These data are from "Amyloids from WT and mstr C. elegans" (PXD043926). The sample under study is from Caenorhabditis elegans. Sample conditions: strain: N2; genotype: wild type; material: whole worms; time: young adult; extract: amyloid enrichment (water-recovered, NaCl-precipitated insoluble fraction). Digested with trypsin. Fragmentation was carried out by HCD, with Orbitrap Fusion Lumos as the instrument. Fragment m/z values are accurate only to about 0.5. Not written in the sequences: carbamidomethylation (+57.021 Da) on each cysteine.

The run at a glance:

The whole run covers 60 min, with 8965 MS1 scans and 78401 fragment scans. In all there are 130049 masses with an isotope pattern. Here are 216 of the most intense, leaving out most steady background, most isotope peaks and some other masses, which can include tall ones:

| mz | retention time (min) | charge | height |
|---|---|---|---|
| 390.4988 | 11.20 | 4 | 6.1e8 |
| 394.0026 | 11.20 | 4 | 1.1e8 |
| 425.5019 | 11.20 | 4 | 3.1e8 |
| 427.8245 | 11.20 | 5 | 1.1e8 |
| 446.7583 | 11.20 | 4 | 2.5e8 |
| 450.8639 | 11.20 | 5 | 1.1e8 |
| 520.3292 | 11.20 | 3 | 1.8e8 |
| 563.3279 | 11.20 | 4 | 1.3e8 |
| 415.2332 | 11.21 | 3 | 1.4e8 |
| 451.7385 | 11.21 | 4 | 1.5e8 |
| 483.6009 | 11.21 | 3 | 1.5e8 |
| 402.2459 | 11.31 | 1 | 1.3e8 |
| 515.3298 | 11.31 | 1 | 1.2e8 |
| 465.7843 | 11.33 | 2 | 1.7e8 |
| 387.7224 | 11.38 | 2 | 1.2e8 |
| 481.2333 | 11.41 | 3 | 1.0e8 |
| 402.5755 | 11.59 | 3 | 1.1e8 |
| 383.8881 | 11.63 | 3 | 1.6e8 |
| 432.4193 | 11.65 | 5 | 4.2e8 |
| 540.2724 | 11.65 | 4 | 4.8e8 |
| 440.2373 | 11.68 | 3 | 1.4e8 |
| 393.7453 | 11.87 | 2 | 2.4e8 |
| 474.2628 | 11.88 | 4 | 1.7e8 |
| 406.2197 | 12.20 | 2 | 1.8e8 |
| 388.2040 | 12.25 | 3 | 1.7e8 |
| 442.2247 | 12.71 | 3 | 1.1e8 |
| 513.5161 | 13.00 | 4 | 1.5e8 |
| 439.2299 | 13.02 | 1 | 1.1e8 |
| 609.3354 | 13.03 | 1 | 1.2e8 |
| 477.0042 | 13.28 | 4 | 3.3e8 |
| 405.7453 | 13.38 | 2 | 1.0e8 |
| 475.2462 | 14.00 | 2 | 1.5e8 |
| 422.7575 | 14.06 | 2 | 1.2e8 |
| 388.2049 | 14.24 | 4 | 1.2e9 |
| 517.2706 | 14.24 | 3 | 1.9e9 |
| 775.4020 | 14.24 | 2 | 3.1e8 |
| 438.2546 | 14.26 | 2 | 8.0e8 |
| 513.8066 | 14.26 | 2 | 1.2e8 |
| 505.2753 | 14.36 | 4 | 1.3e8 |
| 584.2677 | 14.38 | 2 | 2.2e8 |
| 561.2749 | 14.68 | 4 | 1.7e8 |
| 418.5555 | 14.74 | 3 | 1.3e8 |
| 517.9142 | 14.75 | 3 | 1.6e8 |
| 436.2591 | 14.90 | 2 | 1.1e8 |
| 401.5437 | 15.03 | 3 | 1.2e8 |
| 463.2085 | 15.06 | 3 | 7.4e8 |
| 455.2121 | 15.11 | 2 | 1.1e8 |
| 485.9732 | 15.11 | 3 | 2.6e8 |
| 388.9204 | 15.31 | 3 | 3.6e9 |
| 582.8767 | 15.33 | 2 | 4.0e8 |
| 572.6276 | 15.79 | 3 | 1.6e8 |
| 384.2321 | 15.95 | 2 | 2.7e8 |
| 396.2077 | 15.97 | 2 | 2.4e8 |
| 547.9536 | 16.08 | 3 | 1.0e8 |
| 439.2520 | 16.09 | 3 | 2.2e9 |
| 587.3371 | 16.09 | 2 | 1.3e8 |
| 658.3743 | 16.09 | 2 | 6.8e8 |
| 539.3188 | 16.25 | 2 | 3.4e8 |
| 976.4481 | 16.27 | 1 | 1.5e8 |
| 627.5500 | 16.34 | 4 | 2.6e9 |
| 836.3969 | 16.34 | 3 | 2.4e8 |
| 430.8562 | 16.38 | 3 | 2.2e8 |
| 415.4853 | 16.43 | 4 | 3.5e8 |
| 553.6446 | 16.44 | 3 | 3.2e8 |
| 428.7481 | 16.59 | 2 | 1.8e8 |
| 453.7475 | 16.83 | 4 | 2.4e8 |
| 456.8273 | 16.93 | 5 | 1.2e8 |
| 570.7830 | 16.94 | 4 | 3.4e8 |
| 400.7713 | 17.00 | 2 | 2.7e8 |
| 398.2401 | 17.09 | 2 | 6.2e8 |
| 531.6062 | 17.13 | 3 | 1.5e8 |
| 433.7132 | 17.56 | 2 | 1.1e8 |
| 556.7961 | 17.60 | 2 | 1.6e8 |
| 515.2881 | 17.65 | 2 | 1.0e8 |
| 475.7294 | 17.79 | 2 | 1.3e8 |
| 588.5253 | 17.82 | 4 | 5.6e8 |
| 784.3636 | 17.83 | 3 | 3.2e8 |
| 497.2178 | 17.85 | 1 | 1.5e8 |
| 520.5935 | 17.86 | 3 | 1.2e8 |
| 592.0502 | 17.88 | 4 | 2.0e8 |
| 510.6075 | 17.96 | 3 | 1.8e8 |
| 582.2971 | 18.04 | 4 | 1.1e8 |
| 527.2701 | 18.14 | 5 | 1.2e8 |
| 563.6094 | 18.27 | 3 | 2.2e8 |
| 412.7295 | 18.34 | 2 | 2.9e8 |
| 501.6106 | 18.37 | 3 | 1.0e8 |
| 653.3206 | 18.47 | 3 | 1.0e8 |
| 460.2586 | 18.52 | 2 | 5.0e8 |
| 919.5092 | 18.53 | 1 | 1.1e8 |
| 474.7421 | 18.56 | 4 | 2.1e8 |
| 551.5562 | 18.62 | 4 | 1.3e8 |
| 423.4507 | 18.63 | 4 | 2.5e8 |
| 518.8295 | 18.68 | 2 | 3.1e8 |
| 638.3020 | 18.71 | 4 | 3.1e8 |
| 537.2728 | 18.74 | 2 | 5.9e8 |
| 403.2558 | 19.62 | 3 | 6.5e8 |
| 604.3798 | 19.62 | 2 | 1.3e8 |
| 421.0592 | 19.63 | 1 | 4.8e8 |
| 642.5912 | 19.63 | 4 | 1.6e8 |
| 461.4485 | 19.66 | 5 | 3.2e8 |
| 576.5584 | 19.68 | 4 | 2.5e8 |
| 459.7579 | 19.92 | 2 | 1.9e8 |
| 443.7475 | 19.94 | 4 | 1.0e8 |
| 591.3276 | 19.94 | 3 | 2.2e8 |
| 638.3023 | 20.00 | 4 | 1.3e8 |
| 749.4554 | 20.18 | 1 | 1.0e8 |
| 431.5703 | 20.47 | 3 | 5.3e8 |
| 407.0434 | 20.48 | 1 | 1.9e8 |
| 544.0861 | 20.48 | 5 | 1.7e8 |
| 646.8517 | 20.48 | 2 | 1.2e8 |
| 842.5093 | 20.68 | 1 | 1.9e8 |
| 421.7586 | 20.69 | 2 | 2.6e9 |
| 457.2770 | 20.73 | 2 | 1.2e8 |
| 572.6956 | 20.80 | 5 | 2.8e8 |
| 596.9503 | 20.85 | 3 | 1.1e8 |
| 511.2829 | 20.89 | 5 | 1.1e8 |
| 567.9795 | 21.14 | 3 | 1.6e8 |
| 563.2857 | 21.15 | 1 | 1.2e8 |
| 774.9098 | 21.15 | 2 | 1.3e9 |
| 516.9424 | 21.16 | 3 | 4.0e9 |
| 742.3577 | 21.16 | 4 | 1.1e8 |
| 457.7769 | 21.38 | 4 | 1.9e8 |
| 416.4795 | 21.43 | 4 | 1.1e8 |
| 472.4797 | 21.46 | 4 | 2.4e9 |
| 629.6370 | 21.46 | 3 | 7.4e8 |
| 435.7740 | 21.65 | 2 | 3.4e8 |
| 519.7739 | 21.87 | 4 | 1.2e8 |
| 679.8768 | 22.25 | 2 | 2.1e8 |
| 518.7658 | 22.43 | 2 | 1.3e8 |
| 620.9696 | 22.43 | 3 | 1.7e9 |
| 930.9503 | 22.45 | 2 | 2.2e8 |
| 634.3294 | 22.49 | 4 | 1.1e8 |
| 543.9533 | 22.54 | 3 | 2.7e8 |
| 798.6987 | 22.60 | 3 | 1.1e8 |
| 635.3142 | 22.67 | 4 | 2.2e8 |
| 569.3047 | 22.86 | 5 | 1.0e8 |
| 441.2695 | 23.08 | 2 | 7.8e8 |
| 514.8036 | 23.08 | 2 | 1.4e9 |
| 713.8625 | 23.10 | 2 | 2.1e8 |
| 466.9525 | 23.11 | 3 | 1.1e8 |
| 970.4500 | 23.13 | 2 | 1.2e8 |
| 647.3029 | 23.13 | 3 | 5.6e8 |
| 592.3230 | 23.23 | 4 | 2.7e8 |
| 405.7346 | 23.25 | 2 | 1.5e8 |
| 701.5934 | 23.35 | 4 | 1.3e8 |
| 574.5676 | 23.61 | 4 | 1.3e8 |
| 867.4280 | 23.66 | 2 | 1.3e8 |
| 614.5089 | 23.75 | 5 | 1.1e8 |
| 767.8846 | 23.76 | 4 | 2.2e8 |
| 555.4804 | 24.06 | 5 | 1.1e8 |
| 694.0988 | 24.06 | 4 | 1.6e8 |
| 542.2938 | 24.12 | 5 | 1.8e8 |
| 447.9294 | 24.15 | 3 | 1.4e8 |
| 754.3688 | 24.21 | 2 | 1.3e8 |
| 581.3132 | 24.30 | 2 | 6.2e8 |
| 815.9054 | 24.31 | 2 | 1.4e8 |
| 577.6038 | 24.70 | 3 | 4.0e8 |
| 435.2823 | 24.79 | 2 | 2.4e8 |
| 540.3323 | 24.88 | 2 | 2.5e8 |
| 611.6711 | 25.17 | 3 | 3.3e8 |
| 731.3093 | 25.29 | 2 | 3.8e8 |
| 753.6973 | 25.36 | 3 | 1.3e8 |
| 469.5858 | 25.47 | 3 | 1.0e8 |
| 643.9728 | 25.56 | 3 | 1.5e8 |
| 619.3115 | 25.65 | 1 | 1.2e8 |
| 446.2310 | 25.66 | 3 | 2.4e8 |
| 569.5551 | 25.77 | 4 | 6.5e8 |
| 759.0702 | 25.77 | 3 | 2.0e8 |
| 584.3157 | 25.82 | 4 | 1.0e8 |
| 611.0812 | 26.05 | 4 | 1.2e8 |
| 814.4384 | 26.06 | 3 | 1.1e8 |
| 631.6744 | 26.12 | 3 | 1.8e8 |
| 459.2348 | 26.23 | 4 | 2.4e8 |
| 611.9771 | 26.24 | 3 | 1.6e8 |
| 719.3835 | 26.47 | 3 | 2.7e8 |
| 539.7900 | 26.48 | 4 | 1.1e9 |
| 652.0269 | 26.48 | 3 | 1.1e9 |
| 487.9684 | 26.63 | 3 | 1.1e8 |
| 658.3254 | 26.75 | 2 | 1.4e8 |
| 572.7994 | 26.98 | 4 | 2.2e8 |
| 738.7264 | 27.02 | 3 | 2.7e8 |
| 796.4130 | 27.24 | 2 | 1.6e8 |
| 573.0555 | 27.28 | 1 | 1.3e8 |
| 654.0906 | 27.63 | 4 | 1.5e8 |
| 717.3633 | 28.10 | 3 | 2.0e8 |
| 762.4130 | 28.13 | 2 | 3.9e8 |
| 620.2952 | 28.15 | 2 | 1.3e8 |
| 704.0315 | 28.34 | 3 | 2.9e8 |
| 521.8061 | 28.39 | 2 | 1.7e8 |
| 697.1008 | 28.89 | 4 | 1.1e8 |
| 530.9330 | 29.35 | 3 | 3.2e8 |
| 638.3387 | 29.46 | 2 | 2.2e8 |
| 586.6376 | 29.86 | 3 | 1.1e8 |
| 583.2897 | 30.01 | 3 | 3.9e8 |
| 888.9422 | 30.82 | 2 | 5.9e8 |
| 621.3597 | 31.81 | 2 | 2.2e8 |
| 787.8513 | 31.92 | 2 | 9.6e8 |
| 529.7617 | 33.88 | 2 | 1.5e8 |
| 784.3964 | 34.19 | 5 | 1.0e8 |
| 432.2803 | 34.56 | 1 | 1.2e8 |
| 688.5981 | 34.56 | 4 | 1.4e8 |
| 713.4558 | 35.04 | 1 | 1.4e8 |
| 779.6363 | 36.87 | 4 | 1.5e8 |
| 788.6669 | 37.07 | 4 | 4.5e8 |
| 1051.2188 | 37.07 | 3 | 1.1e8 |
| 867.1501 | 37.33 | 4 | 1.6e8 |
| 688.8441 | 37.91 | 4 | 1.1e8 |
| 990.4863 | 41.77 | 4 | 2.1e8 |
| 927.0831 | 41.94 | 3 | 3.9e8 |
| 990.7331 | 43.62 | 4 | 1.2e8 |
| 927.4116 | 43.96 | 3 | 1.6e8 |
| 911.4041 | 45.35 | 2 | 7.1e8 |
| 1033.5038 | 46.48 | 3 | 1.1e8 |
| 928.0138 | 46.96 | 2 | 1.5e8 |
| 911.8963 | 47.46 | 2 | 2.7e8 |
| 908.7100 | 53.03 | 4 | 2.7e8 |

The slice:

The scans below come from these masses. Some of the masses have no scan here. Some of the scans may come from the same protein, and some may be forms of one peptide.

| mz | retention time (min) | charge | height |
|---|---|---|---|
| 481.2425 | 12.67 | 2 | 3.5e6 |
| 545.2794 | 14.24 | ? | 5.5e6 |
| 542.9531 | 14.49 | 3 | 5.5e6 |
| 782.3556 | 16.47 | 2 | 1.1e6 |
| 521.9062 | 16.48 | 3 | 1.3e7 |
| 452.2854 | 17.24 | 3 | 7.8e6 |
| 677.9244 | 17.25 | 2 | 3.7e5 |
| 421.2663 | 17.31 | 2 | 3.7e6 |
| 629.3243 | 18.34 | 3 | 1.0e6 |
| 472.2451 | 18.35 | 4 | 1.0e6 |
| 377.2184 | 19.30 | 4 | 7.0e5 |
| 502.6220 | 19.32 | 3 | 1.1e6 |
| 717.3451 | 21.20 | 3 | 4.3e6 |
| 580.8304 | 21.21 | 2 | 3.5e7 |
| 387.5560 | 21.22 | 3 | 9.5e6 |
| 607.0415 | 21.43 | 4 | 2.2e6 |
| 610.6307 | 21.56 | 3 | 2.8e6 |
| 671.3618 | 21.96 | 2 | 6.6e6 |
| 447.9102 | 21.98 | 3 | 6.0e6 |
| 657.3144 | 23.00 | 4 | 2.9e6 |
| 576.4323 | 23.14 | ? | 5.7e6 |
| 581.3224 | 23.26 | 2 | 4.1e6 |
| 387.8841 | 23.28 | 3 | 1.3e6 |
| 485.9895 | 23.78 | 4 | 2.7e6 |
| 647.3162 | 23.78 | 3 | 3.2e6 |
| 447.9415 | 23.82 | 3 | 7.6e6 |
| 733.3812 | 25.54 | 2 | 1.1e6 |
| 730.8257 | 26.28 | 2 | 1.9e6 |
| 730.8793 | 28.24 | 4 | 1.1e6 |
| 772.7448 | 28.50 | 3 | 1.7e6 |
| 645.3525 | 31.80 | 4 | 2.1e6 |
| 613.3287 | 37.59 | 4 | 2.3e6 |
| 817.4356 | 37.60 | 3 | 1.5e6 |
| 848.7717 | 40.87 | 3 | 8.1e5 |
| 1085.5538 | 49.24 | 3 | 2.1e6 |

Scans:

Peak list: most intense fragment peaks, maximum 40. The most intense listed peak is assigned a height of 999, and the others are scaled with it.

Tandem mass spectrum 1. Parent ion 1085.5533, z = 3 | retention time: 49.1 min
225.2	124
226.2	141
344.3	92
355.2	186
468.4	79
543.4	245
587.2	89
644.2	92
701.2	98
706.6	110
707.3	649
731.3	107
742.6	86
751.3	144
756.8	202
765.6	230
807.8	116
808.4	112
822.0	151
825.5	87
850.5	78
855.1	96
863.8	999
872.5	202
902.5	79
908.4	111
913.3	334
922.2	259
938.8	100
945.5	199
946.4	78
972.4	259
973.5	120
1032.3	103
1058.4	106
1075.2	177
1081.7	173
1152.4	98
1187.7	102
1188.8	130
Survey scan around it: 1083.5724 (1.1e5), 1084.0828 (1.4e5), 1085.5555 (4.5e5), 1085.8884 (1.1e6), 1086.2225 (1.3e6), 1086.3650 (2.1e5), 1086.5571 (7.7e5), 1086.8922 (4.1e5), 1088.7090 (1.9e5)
Top hit: [Acetyl]-SITKDTHFPSDEELTVPQEITLSTPWLK
Assignment confidence: 99%
Protein: NADH dehydrogenase [ubiquinone] 1 alpha subcomplex subunit 8 (ndua-8, Q9BL03)
Ions assigned: [(543.4, "y4"), (587.2, "b5"), (644.2, "y5"), (707.3, "y12^2"), (731.3, "y6"), (822.0, "b14^2"), (825.5, "b7"), (850.5, "y22-H2O^3"), (863.8, "y15^2"), (872.5, "b15^2"), (913.3, "b16-H2O^2 or b16-NH3^2"), (922.2, "b16^2"), (945.5, "y8"), (946.4, "y8 isotope"), (972.4, "b8"), (973.5, "b8 isotope"), (1187.7, "y10")]

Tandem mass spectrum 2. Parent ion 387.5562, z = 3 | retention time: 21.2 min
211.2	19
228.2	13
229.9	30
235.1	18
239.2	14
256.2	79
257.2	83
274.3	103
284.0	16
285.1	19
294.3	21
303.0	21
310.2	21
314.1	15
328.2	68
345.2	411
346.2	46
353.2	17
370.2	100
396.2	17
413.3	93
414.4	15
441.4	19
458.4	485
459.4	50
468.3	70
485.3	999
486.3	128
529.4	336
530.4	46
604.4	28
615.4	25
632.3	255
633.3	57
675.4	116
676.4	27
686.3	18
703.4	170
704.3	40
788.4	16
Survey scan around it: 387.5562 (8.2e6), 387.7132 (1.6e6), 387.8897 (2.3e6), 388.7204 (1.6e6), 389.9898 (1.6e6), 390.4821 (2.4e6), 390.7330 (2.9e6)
Top hit: RVNDFALAVR
Assignment confidence: 99%
Protein: Cytochrome c oxidase subunit 5A, mitochondrial (cox-5A, P55954)
Ions assigned: [(229.9, "y4^2"), (257.2, "y2-NH3"), (274.3, "y2"), (328.2, "y3-NH3"), (345.2, "y3"), (370.2, "b3"), (458.4, "y4"), (459.4, "y4 isotope"), (468.3, "b4-NH3"), (485.3, "b4"), (486.3, "b4 isotope"), (529.4, "y5"), (530.4, "y5 isotope"), (615.4, "b5-NH3"), (632.3, "b5"), (633.3, "b5 isotope"), (675.4, "a6"), (703.4, "b6"), (704.3, "b6 isotope")]

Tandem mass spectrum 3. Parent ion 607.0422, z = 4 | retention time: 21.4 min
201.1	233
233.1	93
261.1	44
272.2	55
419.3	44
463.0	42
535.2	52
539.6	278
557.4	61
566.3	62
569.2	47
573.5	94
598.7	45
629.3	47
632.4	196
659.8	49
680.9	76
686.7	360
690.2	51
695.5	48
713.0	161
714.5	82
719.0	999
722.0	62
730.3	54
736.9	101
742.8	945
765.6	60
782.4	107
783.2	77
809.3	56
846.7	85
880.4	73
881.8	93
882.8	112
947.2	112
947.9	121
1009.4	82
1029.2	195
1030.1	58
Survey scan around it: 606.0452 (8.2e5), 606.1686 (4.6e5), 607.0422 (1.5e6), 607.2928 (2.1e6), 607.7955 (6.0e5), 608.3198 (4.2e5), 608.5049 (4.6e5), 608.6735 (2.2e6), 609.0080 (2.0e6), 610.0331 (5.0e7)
Top hit: SIAPYMAKHCEKEANEFMLR
Assignment confidence: 99%
Protein: NADH dehydrogenase [ubiquinone] 1 alpha subcomplex subunit 8 (ndua-8, Q9BL03)
Ions assigned: [(201.1, "b2"), (272.2, "b3"), (419.3, "y3"), (539.6, "b14^3"), (566.3, "y4"), (569.2, "y9^2"), (632.4, "y15^3"), (686.7, "y16^3"), (695.5, "y5"), (719.0, "y17^3"), (742.8, "y18^3"), (782.4, "y12^2"), (809.3, "y6"), (846.7, "y13^2"), (880.4, "y7"), (881.8, "y14^2"), (947.9, "y15^2"), (1009.4, "y8"), (1029.2, "y16^2")]

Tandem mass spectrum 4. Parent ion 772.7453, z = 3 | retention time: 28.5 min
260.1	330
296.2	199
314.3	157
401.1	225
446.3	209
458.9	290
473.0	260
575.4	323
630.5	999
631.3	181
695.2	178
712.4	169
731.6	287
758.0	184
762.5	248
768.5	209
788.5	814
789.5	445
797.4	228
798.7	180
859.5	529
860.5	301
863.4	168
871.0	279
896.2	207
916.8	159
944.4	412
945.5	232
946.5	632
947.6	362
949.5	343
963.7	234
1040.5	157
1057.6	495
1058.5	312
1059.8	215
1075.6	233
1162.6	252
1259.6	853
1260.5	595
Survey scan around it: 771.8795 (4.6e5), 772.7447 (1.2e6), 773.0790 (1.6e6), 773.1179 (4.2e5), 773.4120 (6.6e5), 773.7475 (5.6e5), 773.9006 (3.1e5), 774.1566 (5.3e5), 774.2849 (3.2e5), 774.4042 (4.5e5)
Top hit: VVLDKQNFLPSESAGGVELSAR
Assignment confidence: 99%
Protein: V-type proton ATPase subunit E (vha-8, Q95X44)
Ions assigned: [(446.3, "y4"), (473.0, "b8^2"), (575.4, "y5"), (630.5, "y13^2"), (731.6, "y7"), (788.5, "y8"), (789.5, "y8 isotope"), (797.4, "b7"), (859.5, "y9"), (860.5, "y9 isotope"), (944.4, "b8"), (946.5, "y10"), (947.6, "y10 isotope"), (1040.5, "b9-NH3"), (1057.6, "b9"), (1058.5, "b9 isotope"), (1059.8, "y20^2"), (1075.6, "y11"), (1162.6, "y12"), (1259.6, "y13"), (1260.5, "y13 isotope")]

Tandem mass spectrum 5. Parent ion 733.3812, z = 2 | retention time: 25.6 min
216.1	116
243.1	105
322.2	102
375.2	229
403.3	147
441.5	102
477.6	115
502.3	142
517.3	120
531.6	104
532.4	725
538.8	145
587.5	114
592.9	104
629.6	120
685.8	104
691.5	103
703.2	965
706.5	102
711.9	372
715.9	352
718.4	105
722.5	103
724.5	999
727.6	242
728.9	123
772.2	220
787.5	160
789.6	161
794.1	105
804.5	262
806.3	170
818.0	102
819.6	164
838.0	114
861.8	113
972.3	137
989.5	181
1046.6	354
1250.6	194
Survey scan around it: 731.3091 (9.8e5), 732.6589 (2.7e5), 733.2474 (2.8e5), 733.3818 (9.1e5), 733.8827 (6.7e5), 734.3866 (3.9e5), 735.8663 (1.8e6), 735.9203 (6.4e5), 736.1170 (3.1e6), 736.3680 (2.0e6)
Top hit: QSGFGGQTK[Carbamyl]PIFR
Assignment confidence: 90%
Protein: Large ribosomal subunit protein eL42 (rpl-36A, P48166)
Ions assigned: [(216.1, "b2"), (322.2, "y2"), (517.3, "b6-NH3"), (532.4, "y4"), (724.5, "parent-H2O^2"), (804.5, "y6"), (989.5, "y8"), (1046.6, "y9"), (1250.6, "y11")]

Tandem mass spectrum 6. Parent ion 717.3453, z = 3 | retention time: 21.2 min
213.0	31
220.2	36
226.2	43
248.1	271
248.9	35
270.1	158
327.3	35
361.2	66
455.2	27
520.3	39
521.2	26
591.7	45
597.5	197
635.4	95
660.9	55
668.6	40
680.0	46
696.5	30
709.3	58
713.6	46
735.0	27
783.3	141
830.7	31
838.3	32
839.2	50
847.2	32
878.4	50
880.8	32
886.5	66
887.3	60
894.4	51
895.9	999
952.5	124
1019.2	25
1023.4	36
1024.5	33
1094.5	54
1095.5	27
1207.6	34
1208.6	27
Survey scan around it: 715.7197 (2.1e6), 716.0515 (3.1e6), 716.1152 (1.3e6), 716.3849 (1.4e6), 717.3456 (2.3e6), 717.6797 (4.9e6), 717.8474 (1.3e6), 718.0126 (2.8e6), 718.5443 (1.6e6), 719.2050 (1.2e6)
Top hit: SCLPQTQKLAECVDQSSAK
Assignment confidence: 99%
Protein: NADH dehydrogenase [ubiquinone] 1 alpha subcomplex subunit 8 (ndua-8, Q9BL03)
Ions assigned: [(220.2, "a2"), (248.1, "b2"), (361.2, "b3"), (520.3, "y5"), (597.5, "y16^3"), (635.4, "y6"), (783.3, "y14^2"), (847.2, "y15^2"), (886.5, "y16-H2O^2"), (894.4, "y8"), (895.9, "y16^2"), (952.5, "y17^2"), (1023.4, "y9"), (1094.5, "y10"), (1095.5, "y10 isotope"), (1207.6, "y11"), (1208.6, "y11 isotope")]

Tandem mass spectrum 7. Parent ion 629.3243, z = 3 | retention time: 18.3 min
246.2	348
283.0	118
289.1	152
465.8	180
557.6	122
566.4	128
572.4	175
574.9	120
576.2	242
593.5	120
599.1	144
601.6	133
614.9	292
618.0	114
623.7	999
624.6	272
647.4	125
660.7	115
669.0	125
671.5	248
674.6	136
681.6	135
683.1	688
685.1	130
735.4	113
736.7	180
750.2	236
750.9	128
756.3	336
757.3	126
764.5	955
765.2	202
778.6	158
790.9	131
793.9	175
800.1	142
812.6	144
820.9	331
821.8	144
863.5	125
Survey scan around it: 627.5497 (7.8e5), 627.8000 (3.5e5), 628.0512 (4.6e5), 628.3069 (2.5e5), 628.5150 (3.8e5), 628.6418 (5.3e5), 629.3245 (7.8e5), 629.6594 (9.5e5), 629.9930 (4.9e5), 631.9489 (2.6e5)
Top hit: CGAQKNRDTVYAYIVK
Assignment confidence: 99%
Protein: Cytochrome c oxidase subunit 5A, mitochondrial (cox-5A, P55954)
Ions assigned: [(246.2, "y2"), (289.1, "b3"), (465.8, "b8^2"), (593.5, "y5"), (623.7, "parent-H2O^3"), (647.4, "b11^2"), (671.5, "y11^2"), (683.1, "b12^2"), (735.4, "y12^2"), (756.3, "y6"), (757.3, "y6 isotope"), (764.5, "b13^2"), (820.9, "b14^2"), (863.5, "y15^2")]

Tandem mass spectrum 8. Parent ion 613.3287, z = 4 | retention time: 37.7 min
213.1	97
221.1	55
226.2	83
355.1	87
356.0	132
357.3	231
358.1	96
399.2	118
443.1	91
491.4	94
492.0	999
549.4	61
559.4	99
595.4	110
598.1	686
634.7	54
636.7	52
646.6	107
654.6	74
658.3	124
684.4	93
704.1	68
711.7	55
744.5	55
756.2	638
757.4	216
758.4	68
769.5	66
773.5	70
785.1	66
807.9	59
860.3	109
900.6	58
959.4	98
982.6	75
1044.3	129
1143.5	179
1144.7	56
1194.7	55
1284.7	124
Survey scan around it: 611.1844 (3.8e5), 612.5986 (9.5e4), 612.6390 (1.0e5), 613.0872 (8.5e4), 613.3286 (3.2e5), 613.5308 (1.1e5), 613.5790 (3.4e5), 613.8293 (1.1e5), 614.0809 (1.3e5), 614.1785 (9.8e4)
Top hit: ALSELHDYDVIPDPKVVEAALR
Assignment confidence: 99%
Protein: Cytochrome c oxidase subunit 5A, mitochondrial (cox-5A, P55954)
Ions assigned: [(399.2, "y11^3"), (492.0, "y9^2"), (549.4, "y10^2"), (559.4, "y5"), (598.1, "y11^2"), (646.6, "y17^3"), (654.6, "y12^2"), (658.3, "y6"), (684.4, "y18^3"), (704.1, "y13^2"), (756.2, "y20^3"), (757.4, "y7"), (758.4, "y7 isotope"), (900.6, "y16^2"), (982.6, "y9"), (1044.3, "b9"), (1143.5, "b10"), (1144.7, "b10 isotope"), (1194.7, "y11")]

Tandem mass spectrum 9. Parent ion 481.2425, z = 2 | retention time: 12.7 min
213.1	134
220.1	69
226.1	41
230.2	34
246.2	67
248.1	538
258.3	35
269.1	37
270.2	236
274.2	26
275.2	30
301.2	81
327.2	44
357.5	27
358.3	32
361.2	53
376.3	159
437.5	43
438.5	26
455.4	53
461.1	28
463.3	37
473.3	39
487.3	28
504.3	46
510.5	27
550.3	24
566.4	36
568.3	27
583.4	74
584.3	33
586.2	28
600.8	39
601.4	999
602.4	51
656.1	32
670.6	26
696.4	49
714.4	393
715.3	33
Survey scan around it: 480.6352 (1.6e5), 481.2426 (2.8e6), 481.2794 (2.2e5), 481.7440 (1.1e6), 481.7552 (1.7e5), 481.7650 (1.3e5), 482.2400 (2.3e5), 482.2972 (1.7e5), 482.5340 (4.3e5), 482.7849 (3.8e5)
Compared with scan 6, the neutral mass is about 1188.54 Da lighter. The peaks in common include scan 6's b2 and b3. Shifted by that mass, divided by the ion's charge: scan 6's y16^2 to 301.2 (y5^2 here).
Top hit: SCLPQTQK
Assignment confidence: 99%
Protein: NADH dehydrogenase [ubiquinone] 1 alpha subcomplex subunit 8 (ndua-8, Q9BL03)
Ions assigned: [(220.1, "a2"), (248.1, "b2"), (275.2, "y2"), (301.2, "y5^2"), (361.2, "b3"), (376.3, "y3"), (487.3, "y4-NH3"), (504.3, "y4"), (568.3, "b5-H2O"), (583.4, "y5-H2O"), (586.2, "b5"), (601.4, "y5"), (602.4, "y5 isotope"), (696.4, "y6-H2O"), (714.4, "y6"), (715.3, "y6 isotope")]

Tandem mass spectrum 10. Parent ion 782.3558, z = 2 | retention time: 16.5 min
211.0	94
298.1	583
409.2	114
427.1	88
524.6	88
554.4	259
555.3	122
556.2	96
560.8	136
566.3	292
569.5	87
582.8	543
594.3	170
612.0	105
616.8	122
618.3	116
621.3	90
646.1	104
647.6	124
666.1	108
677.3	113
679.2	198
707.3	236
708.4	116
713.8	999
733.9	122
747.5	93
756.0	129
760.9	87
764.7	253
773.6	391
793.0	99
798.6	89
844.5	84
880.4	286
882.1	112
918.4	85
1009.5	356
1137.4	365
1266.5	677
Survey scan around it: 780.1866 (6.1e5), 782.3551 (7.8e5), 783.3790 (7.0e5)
Relative to scan 3, the neutral mass is about 861.44 Da lighter. The peaks in common include that scan's y4, y7, y8 and y9^2.
Top hit: HCEKEANEFMLR
Assignment confidence: 99%
Protein: NADH dehydrogenase [ubiquinone] 1 alpha subcomplex subunit 8 (ndua-8, Q9BL03)
Ions assigned: [(298.1, "b2"), (409.2, "b3-H2O"), (427.1, "b3"), (566.3, "y4"), (569.5, "y9^2"), (677.3, "y5-H2O"), (713.8, "y11^2"), (773.6, "parent-H2O^2"), (880.4, "y7"), (1009.5, "y8"), (1137.4, "y9"), (1266.5, "y10")]

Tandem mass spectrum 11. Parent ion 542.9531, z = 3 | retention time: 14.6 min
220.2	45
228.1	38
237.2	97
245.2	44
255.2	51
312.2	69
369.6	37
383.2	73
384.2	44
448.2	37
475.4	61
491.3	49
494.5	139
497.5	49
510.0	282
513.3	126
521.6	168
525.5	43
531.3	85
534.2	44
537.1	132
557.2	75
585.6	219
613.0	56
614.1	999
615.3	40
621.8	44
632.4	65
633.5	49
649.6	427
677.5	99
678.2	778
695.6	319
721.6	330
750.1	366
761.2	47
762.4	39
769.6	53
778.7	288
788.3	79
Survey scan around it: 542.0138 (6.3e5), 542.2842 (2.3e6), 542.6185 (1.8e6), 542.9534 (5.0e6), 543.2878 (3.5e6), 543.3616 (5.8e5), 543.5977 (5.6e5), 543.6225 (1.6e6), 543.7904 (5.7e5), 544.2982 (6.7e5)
Top hit: AGGSGAGGAPRPPPPAGPR
Assignment confidence: 99%
Protein: Thioredoxin domain-containing protein (CELE_Y55F3AR.2, Q9N357)
Ions assigned: [(521.6, "y10^2"), (537.1, "parent-H2O^3"), (585.6, "y12^2"), (614.1, "y13^2"), (649.6, "y14^2"), (678.2, "y15^2 or b17^2"), (721.6, "y16^2"), (750.1, "y17^2"), (778.7, "y18^2"), (788.3, "y8")]

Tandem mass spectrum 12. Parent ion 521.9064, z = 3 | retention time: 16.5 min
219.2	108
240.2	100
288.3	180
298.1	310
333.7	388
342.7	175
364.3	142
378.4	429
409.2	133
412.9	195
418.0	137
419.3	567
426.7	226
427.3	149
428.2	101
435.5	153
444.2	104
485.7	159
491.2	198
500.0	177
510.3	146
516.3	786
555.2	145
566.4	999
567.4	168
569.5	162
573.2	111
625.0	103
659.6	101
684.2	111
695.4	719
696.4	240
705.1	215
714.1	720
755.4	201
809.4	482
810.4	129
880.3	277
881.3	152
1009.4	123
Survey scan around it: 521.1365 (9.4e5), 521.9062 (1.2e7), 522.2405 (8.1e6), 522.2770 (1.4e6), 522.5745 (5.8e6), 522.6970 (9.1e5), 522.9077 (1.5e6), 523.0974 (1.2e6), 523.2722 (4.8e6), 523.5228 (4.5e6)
The same neutral mass as scan 10, at another charge and at about the same time. Recurring here: that scan's b2, b3, y4, y9^2 and y11^2.
Top hit: HCEKEANEFMLR
Assignment confidence: 99%
Protein: NADH dehydrogenase [ubiquinone] 1 alpha subcomplex subunit 8 (ndua-8, Q9BL03)
Ions assigned: [(288.3, "y2"), (298.1, "b2"), (333.7, "b8^3"), (342.7, "b5^2"), (378.4, "b6^2"), (409.2, "b3-H2O"), (419.3, "y3"), (427.3, "b3"), (435.5, "b7^2"), (500.0, "b8^2"), (516.3, "parent-H2O^3"), (555.2, "b4"), (566.4, "y4"), (567.4, "y4 isotope"), (569.5, "y9^2"), (573.2, "b9^2"), (625.0, "y10-H2O^2"), (684.2, "b5"), (695.4, "y5"), (696.4, "y5 isotope"), (714.1, "y11^2"), (755.4, "b6"), (809.4, "y6"), (810.4, "y6 isotope")]

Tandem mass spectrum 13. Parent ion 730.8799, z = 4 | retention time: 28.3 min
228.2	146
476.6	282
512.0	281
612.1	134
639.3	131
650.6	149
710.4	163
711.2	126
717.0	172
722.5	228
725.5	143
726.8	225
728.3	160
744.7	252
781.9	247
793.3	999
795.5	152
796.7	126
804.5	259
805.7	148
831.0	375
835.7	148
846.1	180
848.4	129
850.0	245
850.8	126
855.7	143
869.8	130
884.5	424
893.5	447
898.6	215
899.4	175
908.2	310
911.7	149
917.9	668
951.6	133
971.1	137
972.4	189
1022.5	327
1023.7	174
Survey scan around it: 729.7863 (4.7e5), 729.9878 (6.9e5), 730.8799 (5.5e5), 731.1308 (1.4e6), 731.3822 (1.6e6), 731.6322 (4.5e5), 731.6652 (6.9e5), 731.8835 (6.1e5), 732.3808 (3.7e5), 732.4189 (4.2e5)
Top hit: LNPRPIIFALSNPTSKAECTAETAYR
Assignment confidence: 99%
Protein: Malic enzyme (men-1, Q9U296)
Ions assigned: [(228.2, "b2"), (476.6, "b8^2"), (512.0, "b9^2"), (612.1, "b11^2"), (639.3, "y5"), (710.4, "y6"), (744.7, "y13^2"), (781.9, "y21^3"), (793.3, "y14^2"), (804.5, "b7"), (805.7, "b7 isotope"), (850.0, "y15^2"), (884.5, "y16-H2O^2"), (893.5, "y16^2"), (898.6, "y24^3"), (951.6, "b8"), (1022.5, "b9"), (1023.7, "b9 isotope")]

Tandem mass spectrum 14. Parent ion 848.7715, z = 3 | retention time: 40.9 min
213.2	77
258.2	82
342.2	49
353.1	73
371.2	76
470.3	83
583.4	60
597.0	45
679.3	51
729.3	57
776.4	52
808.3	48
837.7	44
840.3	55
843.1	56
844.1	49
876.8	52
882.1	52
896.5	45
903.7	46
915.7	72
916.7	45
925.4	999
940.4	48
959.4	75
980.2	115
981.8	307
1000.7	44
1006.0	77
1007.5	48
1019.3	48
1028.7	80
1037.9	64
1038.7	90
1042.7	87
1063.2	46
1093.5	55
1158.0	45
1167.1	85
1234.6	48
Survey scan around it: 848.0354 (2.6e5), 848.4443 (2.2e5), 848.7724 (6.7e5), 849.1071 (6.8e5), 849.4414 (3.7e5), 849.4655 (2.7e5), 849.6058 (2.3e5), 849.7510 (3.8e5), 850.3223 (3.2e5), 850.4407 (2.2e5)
Top hit: LVEQLLPECLDGLQKEWGSTTK
Assignment confidence: 90%
Protein: V-type proton ATPase subunit E (vha-8, Q95X44)
Ions assigned: [(213.2, "b2"), (342.2, "b3"), (470.3, "b4"), (583.4, "b5"), (679.3, "y6"), (776.4, "b7-NH3"), (808.3, "y7"), (843.1, "parent-H2O^3"), (925.4, "y16^2"), (981.8, "y17^2"), (1234.6, "y11")]

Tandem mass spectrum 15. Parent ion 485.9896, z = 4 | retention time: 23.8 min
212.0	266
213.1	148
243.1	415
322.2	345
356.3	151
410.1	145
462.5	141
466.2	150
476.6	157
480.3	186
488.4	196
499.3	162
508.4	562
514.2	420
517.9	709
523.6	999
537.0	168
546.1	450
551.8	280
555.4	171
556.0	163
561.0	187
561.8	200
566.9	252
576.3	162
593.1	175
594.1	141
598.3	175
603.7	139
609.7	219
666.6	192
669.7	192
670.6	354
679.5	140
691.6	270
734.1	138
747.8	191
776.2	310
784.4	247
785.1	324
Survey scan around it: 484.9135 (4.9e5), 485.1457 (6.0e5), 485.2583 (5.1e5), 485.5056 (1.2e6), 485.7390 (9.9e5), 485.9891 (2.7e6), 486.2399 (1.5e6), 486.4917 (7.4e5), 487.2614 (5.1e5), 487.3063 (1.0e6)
Top hit: unidentified

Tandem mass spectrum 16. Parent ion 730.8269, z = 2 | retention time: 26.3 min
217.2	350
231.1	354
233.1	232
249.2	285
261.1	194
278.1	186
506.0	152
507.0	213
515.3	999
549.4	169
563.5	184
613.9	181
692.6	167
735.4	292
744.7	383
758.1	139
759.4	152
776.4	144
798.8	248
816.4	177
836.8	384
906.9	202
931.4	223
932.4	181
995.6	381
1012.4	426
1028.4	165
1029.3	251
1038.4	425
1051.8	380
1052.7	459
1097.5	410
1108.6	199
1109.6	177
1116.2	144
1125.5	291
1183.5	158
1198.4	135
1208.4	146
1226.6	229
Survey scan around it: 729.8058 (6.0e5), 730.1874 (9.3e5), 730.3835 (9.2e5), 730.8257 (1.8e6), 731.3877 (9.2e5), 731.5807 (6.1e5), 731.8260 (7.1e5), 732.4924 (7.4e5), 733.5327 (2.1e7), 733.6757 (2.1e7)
Top hit: YNDWRYNITES
Assignment confidence: 99%
Protein: NADH dehydrogenase [ubiquinone] 1 alpha subcomplex subunit 8 (ndua-8, Q9BL03)
Ions assigned: [(261.1, "b2-NH3"), (278.1, "b2"), (507.0, "b7^2"), (563.5, "y5 or b8^2"), (613.9, "b9^2"), (735.4, "b5"), (1012.4, "b7"), (1108.6, "b8-NH3"), (1109.6, "b8-NH3 isotope"), (1125.5, "b8"), (1183.5, "y9"), (1226.6, "b9")]

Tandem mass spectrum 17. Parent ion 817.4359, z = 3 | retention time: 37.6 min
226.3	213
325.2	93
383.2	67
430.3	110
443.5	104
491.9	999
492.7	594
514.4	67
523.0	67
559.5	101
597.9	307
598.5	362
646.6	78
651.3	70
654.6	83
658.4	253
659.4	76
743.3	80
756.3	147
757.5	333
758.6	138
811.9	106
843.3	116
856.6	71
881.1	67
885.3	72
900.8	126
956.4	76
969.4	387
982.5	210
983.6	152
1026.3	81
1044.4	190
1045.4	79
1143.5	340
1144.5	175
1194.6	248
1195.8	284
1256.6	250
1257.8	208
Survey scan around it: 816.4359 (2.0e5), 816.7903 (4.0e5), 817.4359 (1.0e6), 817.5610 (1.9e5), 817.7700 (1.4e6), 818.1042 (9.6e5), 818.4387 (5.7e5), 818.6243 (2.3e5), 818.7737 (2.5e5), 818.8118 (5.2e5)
The same neutral mass as scan 8, at another charge and at about the same time. Recurring here: that scan's y9, y9^2, y11, y11^2, y12^2, y16^2, y17^3 and y20^3.
Top hit: ALSELHDYDVIPDPKVVEAALR
Assignment confidence: 99%
Protein: Cytochrome c oxidase subunit 5A, mitochondrial (cox-5A, P55954)
Ions assigned: [(383.2, "b4-H2O"), (430.3, "y4"), (443.5, "y8^2"), (491.9, "y9^2"), (514.4, "b5"), (523.0, "b9^2"), (597.9, "y11^2"), (646.6, "y17^3"), (651.3, "b6"), (654.6, "y12^2"), (658.4, "y6"), (659.4, "y6 isotope"), (756.3, "y20^3"), (757.5, "y7"), (758.6, "y7 isotope"), (843.3, "y15^2"), (900.8, "y16^2"), (969.4, "y17^2"), (982.5, "y9"), (983.6, "y9 isotope"), (1044.4, "b9"), (1045.4, "b9 isotope"), (1143.5, "b10"), (1144.5, "b10 isotope"), (1194.6, "y11"), (1256.6, "b11"), (1257.8, "b11 isotope")]

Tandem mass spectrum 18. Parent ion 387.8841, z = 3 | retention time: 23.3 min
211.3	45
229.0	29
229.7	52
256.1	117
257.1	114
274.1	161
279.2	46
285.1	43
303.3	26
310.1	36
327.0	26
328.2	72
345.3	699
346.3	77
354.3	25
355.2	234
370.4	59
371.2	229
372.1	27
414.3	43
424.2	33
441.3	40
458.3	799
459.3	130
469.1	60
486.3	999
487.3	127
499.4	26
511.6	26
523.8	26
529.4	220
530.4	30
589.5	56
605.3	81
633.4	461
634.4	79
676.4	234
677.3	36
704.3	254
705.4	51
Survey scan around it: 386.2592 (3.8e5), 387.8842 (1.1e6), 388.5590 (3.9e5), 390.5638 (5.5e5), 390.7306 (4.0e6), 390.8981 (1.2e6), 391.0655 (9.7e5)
Against scan 2, the neutral mass is about 0.98 Da heavier. Recurring here: that scan's y2, y3, y4, y4^2 and y5.
Top hit: RVN[Deamidated]DFALAVR
Assignment confidence: 95%
Protein: Cytochrome c oxidase subunit 5A, mitochondrial (cox-5A, P55954)
Ions assigned: [(229.7, "y4^2"), (256.1, "b2 or y2-H2O"), (274.1, "y2"), (328.2, "y3-NH3"), (345.3, "y3"), (371.2, "b3"), (372.1, "b3 isotope"), (441.3, "y4-NH3"), (458.3, "y4"), (459.3, "y4 isotope"), (486.3, "b4"), (487.3, "b4 isotope"), (529.4, "y5"), (530.4, "y5 isotope"), (633.4, "b5"), (634.4, "b5 isotope"), (676.4, "y6"), (677.3, "y6 isotope"), (704.3, "b6"), (705.4, "b6 isotope")]

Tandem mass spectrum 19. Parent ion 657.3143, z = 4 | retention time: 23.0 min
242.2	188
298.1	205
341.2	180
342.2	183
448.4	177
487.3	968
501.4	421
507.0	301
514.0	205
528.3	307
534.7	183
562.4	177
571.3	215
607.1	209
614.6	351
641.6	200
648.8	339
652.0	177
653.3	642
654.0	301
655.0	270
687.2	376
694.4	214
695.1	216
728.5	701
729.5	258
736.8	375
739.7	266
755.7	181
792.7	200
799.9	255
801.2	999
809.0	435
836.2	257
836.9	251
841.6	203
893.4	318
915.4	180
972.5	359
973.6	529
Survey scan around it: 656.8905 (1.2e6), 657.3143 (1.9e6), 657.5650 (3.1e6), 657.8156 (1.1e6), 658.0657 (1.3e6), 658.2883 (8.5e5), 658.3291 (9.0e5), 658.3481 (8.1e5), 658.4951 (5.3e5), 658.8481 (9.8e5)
Top hit: CHDDQKELDACVEANLNLTRPK
Assignment confidence: 99%
Protein: NADH dehydrogenase [ubiquinone] 1 alpha subcomplex subunit 8 (ndua-8, Q9BL03)
Ions assigned: [(298.1, "b2"), (501.4, "y4"), (514.0, "b8^2 or y9^2"), (528.3, "b4"), (534.7, "y14^3 or b13^3"), (571.3, "b9^2"), (607.1, "b10^2"), (614.6, "y5"), (653.3, "parent-H2O^4"), (687.2, "b11^2"), (728.5, "y6"), (729.5, "y6 isotope"), (801.2, "y14^2 or b13^2"), (841.6, "y7"), (893.4, "b15^2")]

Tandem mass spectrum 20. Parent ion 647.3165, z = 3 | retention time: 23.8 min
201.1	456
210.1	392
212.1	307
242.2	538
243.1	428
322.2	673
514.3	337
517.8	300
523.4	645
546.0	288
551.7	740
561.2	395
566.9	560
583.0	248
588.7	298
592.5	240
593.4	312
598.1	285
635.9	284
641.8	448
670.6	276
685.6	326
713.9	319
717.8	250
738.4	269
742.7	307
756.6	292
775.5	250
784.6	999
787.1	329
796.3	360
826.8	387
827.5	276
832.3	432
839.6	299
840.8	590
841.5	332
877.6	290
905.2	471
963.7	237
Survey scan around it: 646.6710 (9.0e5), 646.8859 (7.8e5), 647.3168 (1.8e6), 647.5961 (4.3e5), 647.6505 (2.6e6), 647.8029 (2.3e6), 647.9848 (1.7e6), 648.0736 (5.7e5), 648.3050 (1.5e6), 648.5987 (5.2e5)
Top hit: WYKDYGYDKHPNIQI
Assignment confidence: 90%
Protein: Cytochrome c oxidase subunit 5A, mitochondrial (cox-5A, P55954)
Ions assigned: [(242.2, "y2-H2O"), (322.2, "a2"), (523.4, "b12^3"), (546.0, "b8^2"), (561.2, "b13^3"), (738.4, "b5-H2O"), (775.5, "b12-H2O^2"), (784.6, "b12^2"), (796.3, "y13^2 or b6-NH3"), (840.8, "b13^2"), (877.6, "y14^2"), (905.2, "b14^2")]

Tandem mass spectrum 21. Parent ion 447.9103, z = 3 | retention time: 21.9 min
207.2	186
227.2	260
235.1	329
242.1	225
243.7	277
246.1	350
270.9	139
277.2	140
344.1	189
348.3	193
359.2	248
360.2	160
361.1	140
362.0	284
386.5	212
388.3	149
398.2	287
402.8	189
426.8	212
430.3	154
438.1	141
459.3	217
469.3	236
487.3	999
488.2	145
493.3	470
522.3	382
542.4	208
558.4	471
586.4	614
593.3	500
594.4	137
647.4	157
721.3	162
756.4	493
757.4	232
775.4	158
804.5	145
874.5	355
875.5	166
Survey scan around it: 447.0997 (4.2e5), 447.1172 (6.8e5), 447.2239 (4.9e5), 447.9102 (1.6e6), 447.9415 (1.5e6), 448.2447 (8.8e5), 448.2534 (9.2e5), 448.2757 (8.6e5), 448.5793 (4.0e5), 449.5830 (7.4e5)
Against scan 7, this peptide measures about 544.24 Da lighter. Shared peaks include that scan's y2, y5 and y6.
Top hit: NRDTVYAYIVK
Assignment confidence: 99%
Protein: Cytochrome c oxidase subunit 5A, mitochondrial (cox-5A, P55954)
Ions assigned: [(246.1, "y2"), (359.2, "y3"), (469.3, "b4-H2O"), (487.3, "b4"), (488.2, "b4 isotope"), (522.3, "y4"), (586.4, "b5"), (593.3, "y5"), (594.4, "y5 isotope"), (756.4, "y6"), (757.4, "y6 isotope")]

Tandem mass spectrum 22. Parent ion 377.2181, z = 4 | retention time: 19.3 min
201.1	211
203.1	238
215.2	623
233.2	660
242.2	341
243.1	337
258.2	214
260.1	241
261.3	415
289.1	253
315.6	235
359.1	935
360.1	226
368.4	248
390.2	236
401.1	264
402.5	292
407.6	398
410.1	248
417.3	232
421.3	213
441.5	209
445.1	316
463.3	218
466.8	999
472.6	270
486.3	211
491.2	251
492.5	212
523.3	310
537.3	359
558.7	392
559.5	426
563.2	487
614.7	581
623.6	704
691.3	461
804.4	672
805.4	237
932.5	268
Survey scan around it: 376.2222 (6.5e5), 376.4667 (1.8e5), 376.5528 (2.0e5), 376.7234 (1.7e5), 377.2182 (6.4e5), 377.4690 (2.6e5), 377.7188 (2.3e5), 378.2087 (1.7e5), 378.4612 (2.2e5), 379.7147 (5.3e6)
Top hit: FLEAIKIKCGAQK
Assignment confidence: 95%
Protein: Cytochrome c oxidase subunit 5A, mitochondrial (cox-5A, P55954)
Ions assigned: [(233.2, "a2"), (315.6, "b8^3"), (390.2, "b3"), (402.5, "y7^2"), (463.3, "b8-H2O^2"), (466.8, "y8^2"), (472.6, "b8^2"), (523.3, "y9^2"), (558.7, "y10^2"), (563.2, "y5"), (623.6, "y11^2"), (691.3, "y6"), (804.4, "y7"), (805.4, "y7 isotope"), (932.5, "y8")]

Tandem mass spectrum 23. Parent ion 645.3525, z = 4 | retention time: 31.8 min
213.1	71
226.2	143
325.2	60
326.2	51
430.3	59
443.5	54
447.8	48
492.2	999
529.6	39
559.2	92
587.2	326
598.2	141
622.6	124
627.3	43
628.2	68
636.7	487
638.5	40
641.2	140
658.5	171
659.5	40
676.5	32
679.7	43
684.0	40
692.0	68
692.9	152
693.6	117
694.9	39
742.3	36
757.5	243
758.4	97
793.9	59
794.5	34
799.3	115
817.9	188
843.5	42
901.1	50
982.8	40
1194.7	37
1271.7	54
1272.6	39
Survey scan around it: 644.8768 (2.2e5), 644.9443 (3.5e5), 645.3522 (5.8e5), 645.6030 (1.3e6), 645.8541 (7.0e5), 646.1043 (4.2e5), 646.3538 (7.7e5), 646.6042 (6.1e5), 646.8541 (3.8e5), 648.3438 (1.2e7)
Against scan 17, this peptide measures about 128.10 Da heavier. Shared peaks include that scan's y4, y6, y7, y9^2, y11 and y11^2. Shifted by that mass, divided by the ion's charge: scan 17's b9^2 to 587.2 (b10^2 here), b10 to 1271.7 (b11 here).
Top hit: KALSELHDYDVIPDPKVVEAALR
Assignment confidence: 99%
Protein: Cytochrome c oxidase subunit 5A, mitochondrial (cox-5A, P55954)
Ions assigned: [(430.3, "y4"), (447.8, "b8^2"), (492.2, "y9^2"), (559.2, "y5"), (587.2, "b10^2"), (598.2, "y11^2"), (627.3, "b11-H2O^2"), (636.7, "b11^2"), (658.5, "y6"), (659.5, "y6 isotope"), (692.9, "b12^2"), (757.5, "y7"), (758.4, "y7 isotope"), (799.3, "b14^2"), (817.9, "y22^3"), (1194.7, "y11"), (1271.7, "b11"), (1272.6, "b11 isotope")]

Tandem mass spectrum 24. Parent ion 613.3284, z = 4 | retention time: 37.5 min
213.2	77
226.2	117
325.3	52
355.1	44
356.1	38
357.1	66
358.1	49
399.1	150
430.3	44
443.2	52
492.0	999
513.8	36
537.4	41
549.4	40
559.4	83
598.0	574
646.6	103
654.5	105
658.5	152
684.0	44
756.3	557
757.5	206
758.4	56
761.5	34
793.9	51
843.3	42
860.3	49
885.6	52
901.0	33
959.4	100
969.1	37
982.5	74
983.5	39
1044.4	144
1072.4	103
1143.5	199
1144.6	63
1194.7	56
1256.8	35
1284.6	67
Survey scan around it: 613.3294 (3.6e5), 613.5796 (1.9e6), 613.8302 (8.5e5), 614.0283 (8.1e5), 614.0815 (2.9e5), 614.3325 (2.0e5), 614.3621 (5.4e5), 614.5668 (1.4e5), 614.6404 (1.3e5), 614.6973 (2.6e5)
Same precursor as scan 8 and at about the same time. Recurring here: that scan's y9^2, y10^2, y11, y11^2, y11^3, y12^2, y17^3 and y20^3.
Top hit: ALSELHDYDVIPDPKVVEAALR
Assignment confidence: 99%
Protein: Cytochrome c oxidase subunit 5A, mitochondrial (cox-5A, P55954)
Ions assigned: [(399.1, "y11^3"), (430.3, "y4"), (443.2, "y8^2"), (492.0, "y9^2"), (549.4, "y10^2"), (559.4, "y5"), (598.0, "y11^2"), (646.6, "y17^3"), (654.5, "y12^2"), (658.5, "y6"), (756.3, "y20^3"), (757.5, "y7"), (758.4, "y7 isotope"), (761.5, "y14^2"), (793.9, "y21^3"), (885.6, "y8"), (969.1, "y17^2"), (982.5, "y9"), (983.5, "y9 isotope"), (1044.4, "b9"), (1143.5, "b10"), (1144.6, "b10 isotope"), (1194.7, "y11")]

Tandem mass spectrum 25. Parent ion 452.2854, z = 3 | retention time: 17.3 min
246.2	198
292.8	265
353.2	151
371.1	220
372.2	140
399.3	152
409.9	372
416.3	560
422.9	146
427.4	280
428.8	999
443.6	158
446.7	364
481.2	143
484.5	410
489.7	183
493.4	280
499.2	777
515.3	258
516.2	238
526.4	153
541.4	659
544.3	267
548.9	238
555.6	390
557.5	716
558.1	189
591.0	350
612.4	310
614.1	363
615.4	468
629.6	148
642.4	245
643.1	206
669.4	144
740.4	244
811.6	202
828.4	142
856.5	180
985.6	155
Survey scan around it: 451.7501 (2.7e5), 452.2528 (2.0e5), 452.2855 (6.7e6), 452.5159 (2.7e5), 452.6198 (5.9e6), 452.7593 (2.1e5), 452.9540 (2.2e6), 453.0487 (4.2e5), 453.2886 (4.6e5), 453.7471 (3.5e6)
Top hit: AGLKELQAKGLVK
Assignment confidence: 99%
Protein: Small ribosomal subunit protein eS25 (rps-25, P52821)
Ions assigned: [(246.2, "y2"), (353.2, "b4-NH3"), (399.3, "y4-NH3"), (409.9, "y11^3"), (416.3, "y4"), (428.8, "y8^2"), (481.2, "b5-H2O"), (493.4, "y9^2"), (499.2, "b5 or b10^2"), (526.4, "y5-H2O"), (544.3, "y5"), (555.6, "b11^2"), (557.5, "y10^2"), (612.4, "b6"), (614.1, "y11^2"), (615.4, "y6"), (642.4, "y12^2"), (740.4, "b7"), (811.6, "b8"), (856.5, "y8"), (985.6, "y9")]

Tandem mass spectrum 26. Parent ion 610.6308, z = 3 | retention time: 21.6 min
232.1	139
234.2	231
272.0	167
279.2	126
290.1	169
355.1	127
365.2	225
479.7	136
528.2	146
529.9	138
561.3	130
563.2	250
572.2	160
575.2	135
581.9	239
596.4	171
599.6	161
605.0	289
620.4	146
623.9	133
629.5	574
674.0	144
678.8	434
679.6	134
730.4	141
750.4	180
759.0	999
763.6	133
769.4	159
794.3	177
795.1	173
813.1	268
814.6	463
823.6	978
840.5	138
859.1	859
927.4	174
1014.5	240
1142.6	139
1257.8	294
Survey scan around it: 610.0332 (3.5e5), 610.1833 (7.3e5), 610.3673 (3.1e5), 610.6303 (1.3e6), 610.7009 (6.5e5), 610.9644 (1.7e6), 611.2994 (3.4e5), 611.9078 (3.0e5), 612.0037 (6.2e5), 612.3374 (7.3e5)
Top hit: LAECVDQSSAKLYMSK
Assignment confidence: 99%
Protein: NADH dehydrogenase [ubiquinone] 1 alpha subcomplex subunit 8 (ndua-8, Q9BL03)
Ions assigned: [(234.2, "y2"), (365.2, "y3"), (528.2, "y4"), (572.2, "y10^2"), (605.0, "parent-H2O^3"), (620.4, "y11-H2O^2"), (629.5, "y11^2"), (678.8, "y12^2"), (759.0, "y13^2"), (769.4, "y6"), (814.6, "y14-H2O^2"), (823.6, "y14^2"), (840.5, "y7"), (859.1, "y15^2"), (927.4, "y8"), (1014.5, "y9"), (1142.6, "y10"), (1257.8, "y11")]

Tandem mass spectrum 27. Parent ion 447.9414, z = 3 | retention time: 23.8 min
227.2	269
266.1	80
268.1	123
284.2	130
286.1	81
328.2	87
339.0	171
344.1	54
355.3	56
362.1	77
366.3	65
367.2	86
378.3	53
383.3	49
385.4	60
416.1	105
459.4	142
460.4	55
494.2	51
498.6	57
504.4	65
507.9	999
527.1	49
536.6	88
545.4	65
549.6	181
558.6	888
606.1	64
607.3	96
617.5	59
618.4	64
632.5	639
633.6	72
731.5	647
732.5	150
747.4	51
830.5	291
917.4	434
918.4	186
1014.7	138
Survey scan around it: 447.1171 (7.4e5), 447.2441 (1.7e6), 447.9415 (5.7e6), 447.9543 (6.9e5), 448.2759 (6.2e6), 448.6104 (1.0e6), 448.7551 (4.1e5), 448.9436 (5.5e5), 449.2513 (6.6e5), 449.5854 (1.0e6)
Top hit: LITPSVVSERLK
Assignment confidence: 99%
Protein: Small ribosomal subunit protein eS25 (rps-25, P52821)
Ions assigned: [(227.2, "b2"), (328.2, "b3"), (339.0, "y9^3"), (366.3, "y6^2"), (416.1, "y3 or y7^2"), (459.4, "y8^2"), (494.2, "b5-H2O"), (507.9, "y9^2"), (545.4, "y4"), (558.6, "y10^2"), (606.1, "y11-H2O^2"), (632.5, "y5"), (633.6, "y5 isotope"), (731.5, "y6"), (732.5, "y6 isotope"), (830.5, "y7"), (917.4, "y8"), (918.4, "y8 isotope"), (1014.7, "y9")]

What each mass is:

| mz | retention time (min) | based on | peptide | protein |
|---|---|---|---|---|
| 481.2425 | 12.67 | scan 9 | SCLPQTQK | ndua-8 |
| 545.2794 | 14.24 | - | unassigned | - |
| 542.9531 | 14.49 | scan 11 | AGGSGAGGAPRPPPPAGPR | Thioredoxin domain-containing protein (Q9N357) |
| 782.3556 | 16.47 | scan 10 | HCEKEANEFMLR | ndua-8 |
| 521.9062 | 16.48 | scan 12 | HCEKEANEFMLR | ndua-8 |
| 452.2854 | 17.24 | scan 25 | AGLKELQAKGLVK | rps-25 |
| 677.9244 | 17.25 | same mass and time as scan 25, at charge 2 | AGLKELQAKGLVK | rps-25 |
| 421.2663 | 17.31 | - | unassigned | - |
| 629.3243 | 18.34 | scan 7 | CGAQKNRDTVYAYIVK | cox-5A |
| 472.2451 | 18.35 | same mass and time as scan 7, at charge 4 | CGAQKNRDTVYAYIVK | cox-5A |
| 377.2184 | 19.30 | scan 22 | FLEAIKIKCGAQK | cox-5A |
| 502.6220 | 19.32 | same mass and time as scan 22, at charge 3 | FLEAIKIKCGAQK | cox-5A |
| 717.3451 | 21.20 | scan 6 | SCLPQTQKLAECVDQSSAK | ndua-8 |
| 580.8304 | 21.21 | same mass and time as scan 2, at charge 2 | RVNDFALAVR | cox-5A |
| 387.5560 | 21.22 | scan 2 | RVNDFALAVR | cox-5A |
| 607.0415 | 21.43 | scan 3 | SIAPYMAKHCEKEANEFMLR | ndua-8 |
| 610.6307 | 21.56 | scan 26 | LAECVDQSSAKLYMSK | ndua-8 |
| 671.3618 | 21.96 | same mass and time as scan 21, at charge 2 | NRDTVYAYIVK | cox-5A |
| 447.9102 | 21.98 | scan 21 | NRDTVYAYIVK | cox-5A |
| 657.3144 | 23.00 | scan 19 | CHDDQKELDACVEANLNLTRPK | ndua-8 |
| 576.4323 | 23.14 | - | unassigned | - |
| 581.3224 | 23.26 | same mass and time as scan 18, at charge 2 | RVN[Deamidated]DFALAVR | cox-5A |
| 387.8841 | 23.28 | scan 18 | RVN[Deamidated]DFALAVR | cox-5A |
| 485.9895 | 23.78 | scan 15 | unassigned | - |
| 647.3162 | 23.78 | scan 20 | WYKDYGYDKHPNIQI | cox-5A |
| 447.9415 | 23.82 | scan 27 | LITPSVVSERLK | rps-25 |
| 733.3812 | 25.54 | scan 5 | QSGFGGQTK[Carbamyl]PIFR | rpl-36A |
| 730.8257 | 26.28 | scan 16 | YNDWRYNITES | ndua-8 |
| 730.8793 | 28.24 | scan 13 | LNPRPIIFALSNPTSKAECTAETAYR | men-1 |
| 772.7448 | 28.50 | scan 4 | VVLDKQNFLPSESAGGVELSAR | vha-8 |
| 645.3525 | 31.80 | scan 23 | KALSELHDYDVIPDPKVVEAALR | cox-5A |
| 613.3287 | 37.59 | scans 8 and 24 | ALSELHDYDVIPDPKVVEAALR | cox-5A |
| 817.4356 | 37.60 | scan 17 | ALSELHDYDVIPDPKVVEAALR | cox-5A |
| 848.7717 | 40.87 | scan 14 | LVEQLLPECLDGLQKEWGSTTK | vha-8 |
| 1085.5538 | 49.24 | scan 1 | [Acetyl]-SITKDTHFPSDEELTVPQEITLSTPWLK | ndua-8 |

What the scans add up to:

- Scans 1, 3, 6, 9, 10, 12, 16, 19 and 26: 8 peptides of NADH dehydrogenase [ubiquinone] 1 alpha subcomplex subunit 8 (ndua-8, Q9BL03). These scans cover residues 2-49, 80-125 and 173-183 of its 183 residues.
- Scans 2, 7, 8, 17, 18, 20, 21, 22, 23 and 24: 7 peptides of Cytochrome c oxidase subunit 5A, mitochondrial (cox-5A, P55954). These scans cover residues 64-86, 90-123 and 160-174 of its 174 residues.
- Scans 4 and 14: 2 peptides of V-type proton ATPase subunit E (vha-8, Q95X44). These scans cover residues 143-186 of its 226 residues.
- Scans 25 and 27: 2 peptides of Small ribosomal subunit protein eS25 (rps-25, P52821). These scans cover residues 63-74 and 82-94 of its 117 residues.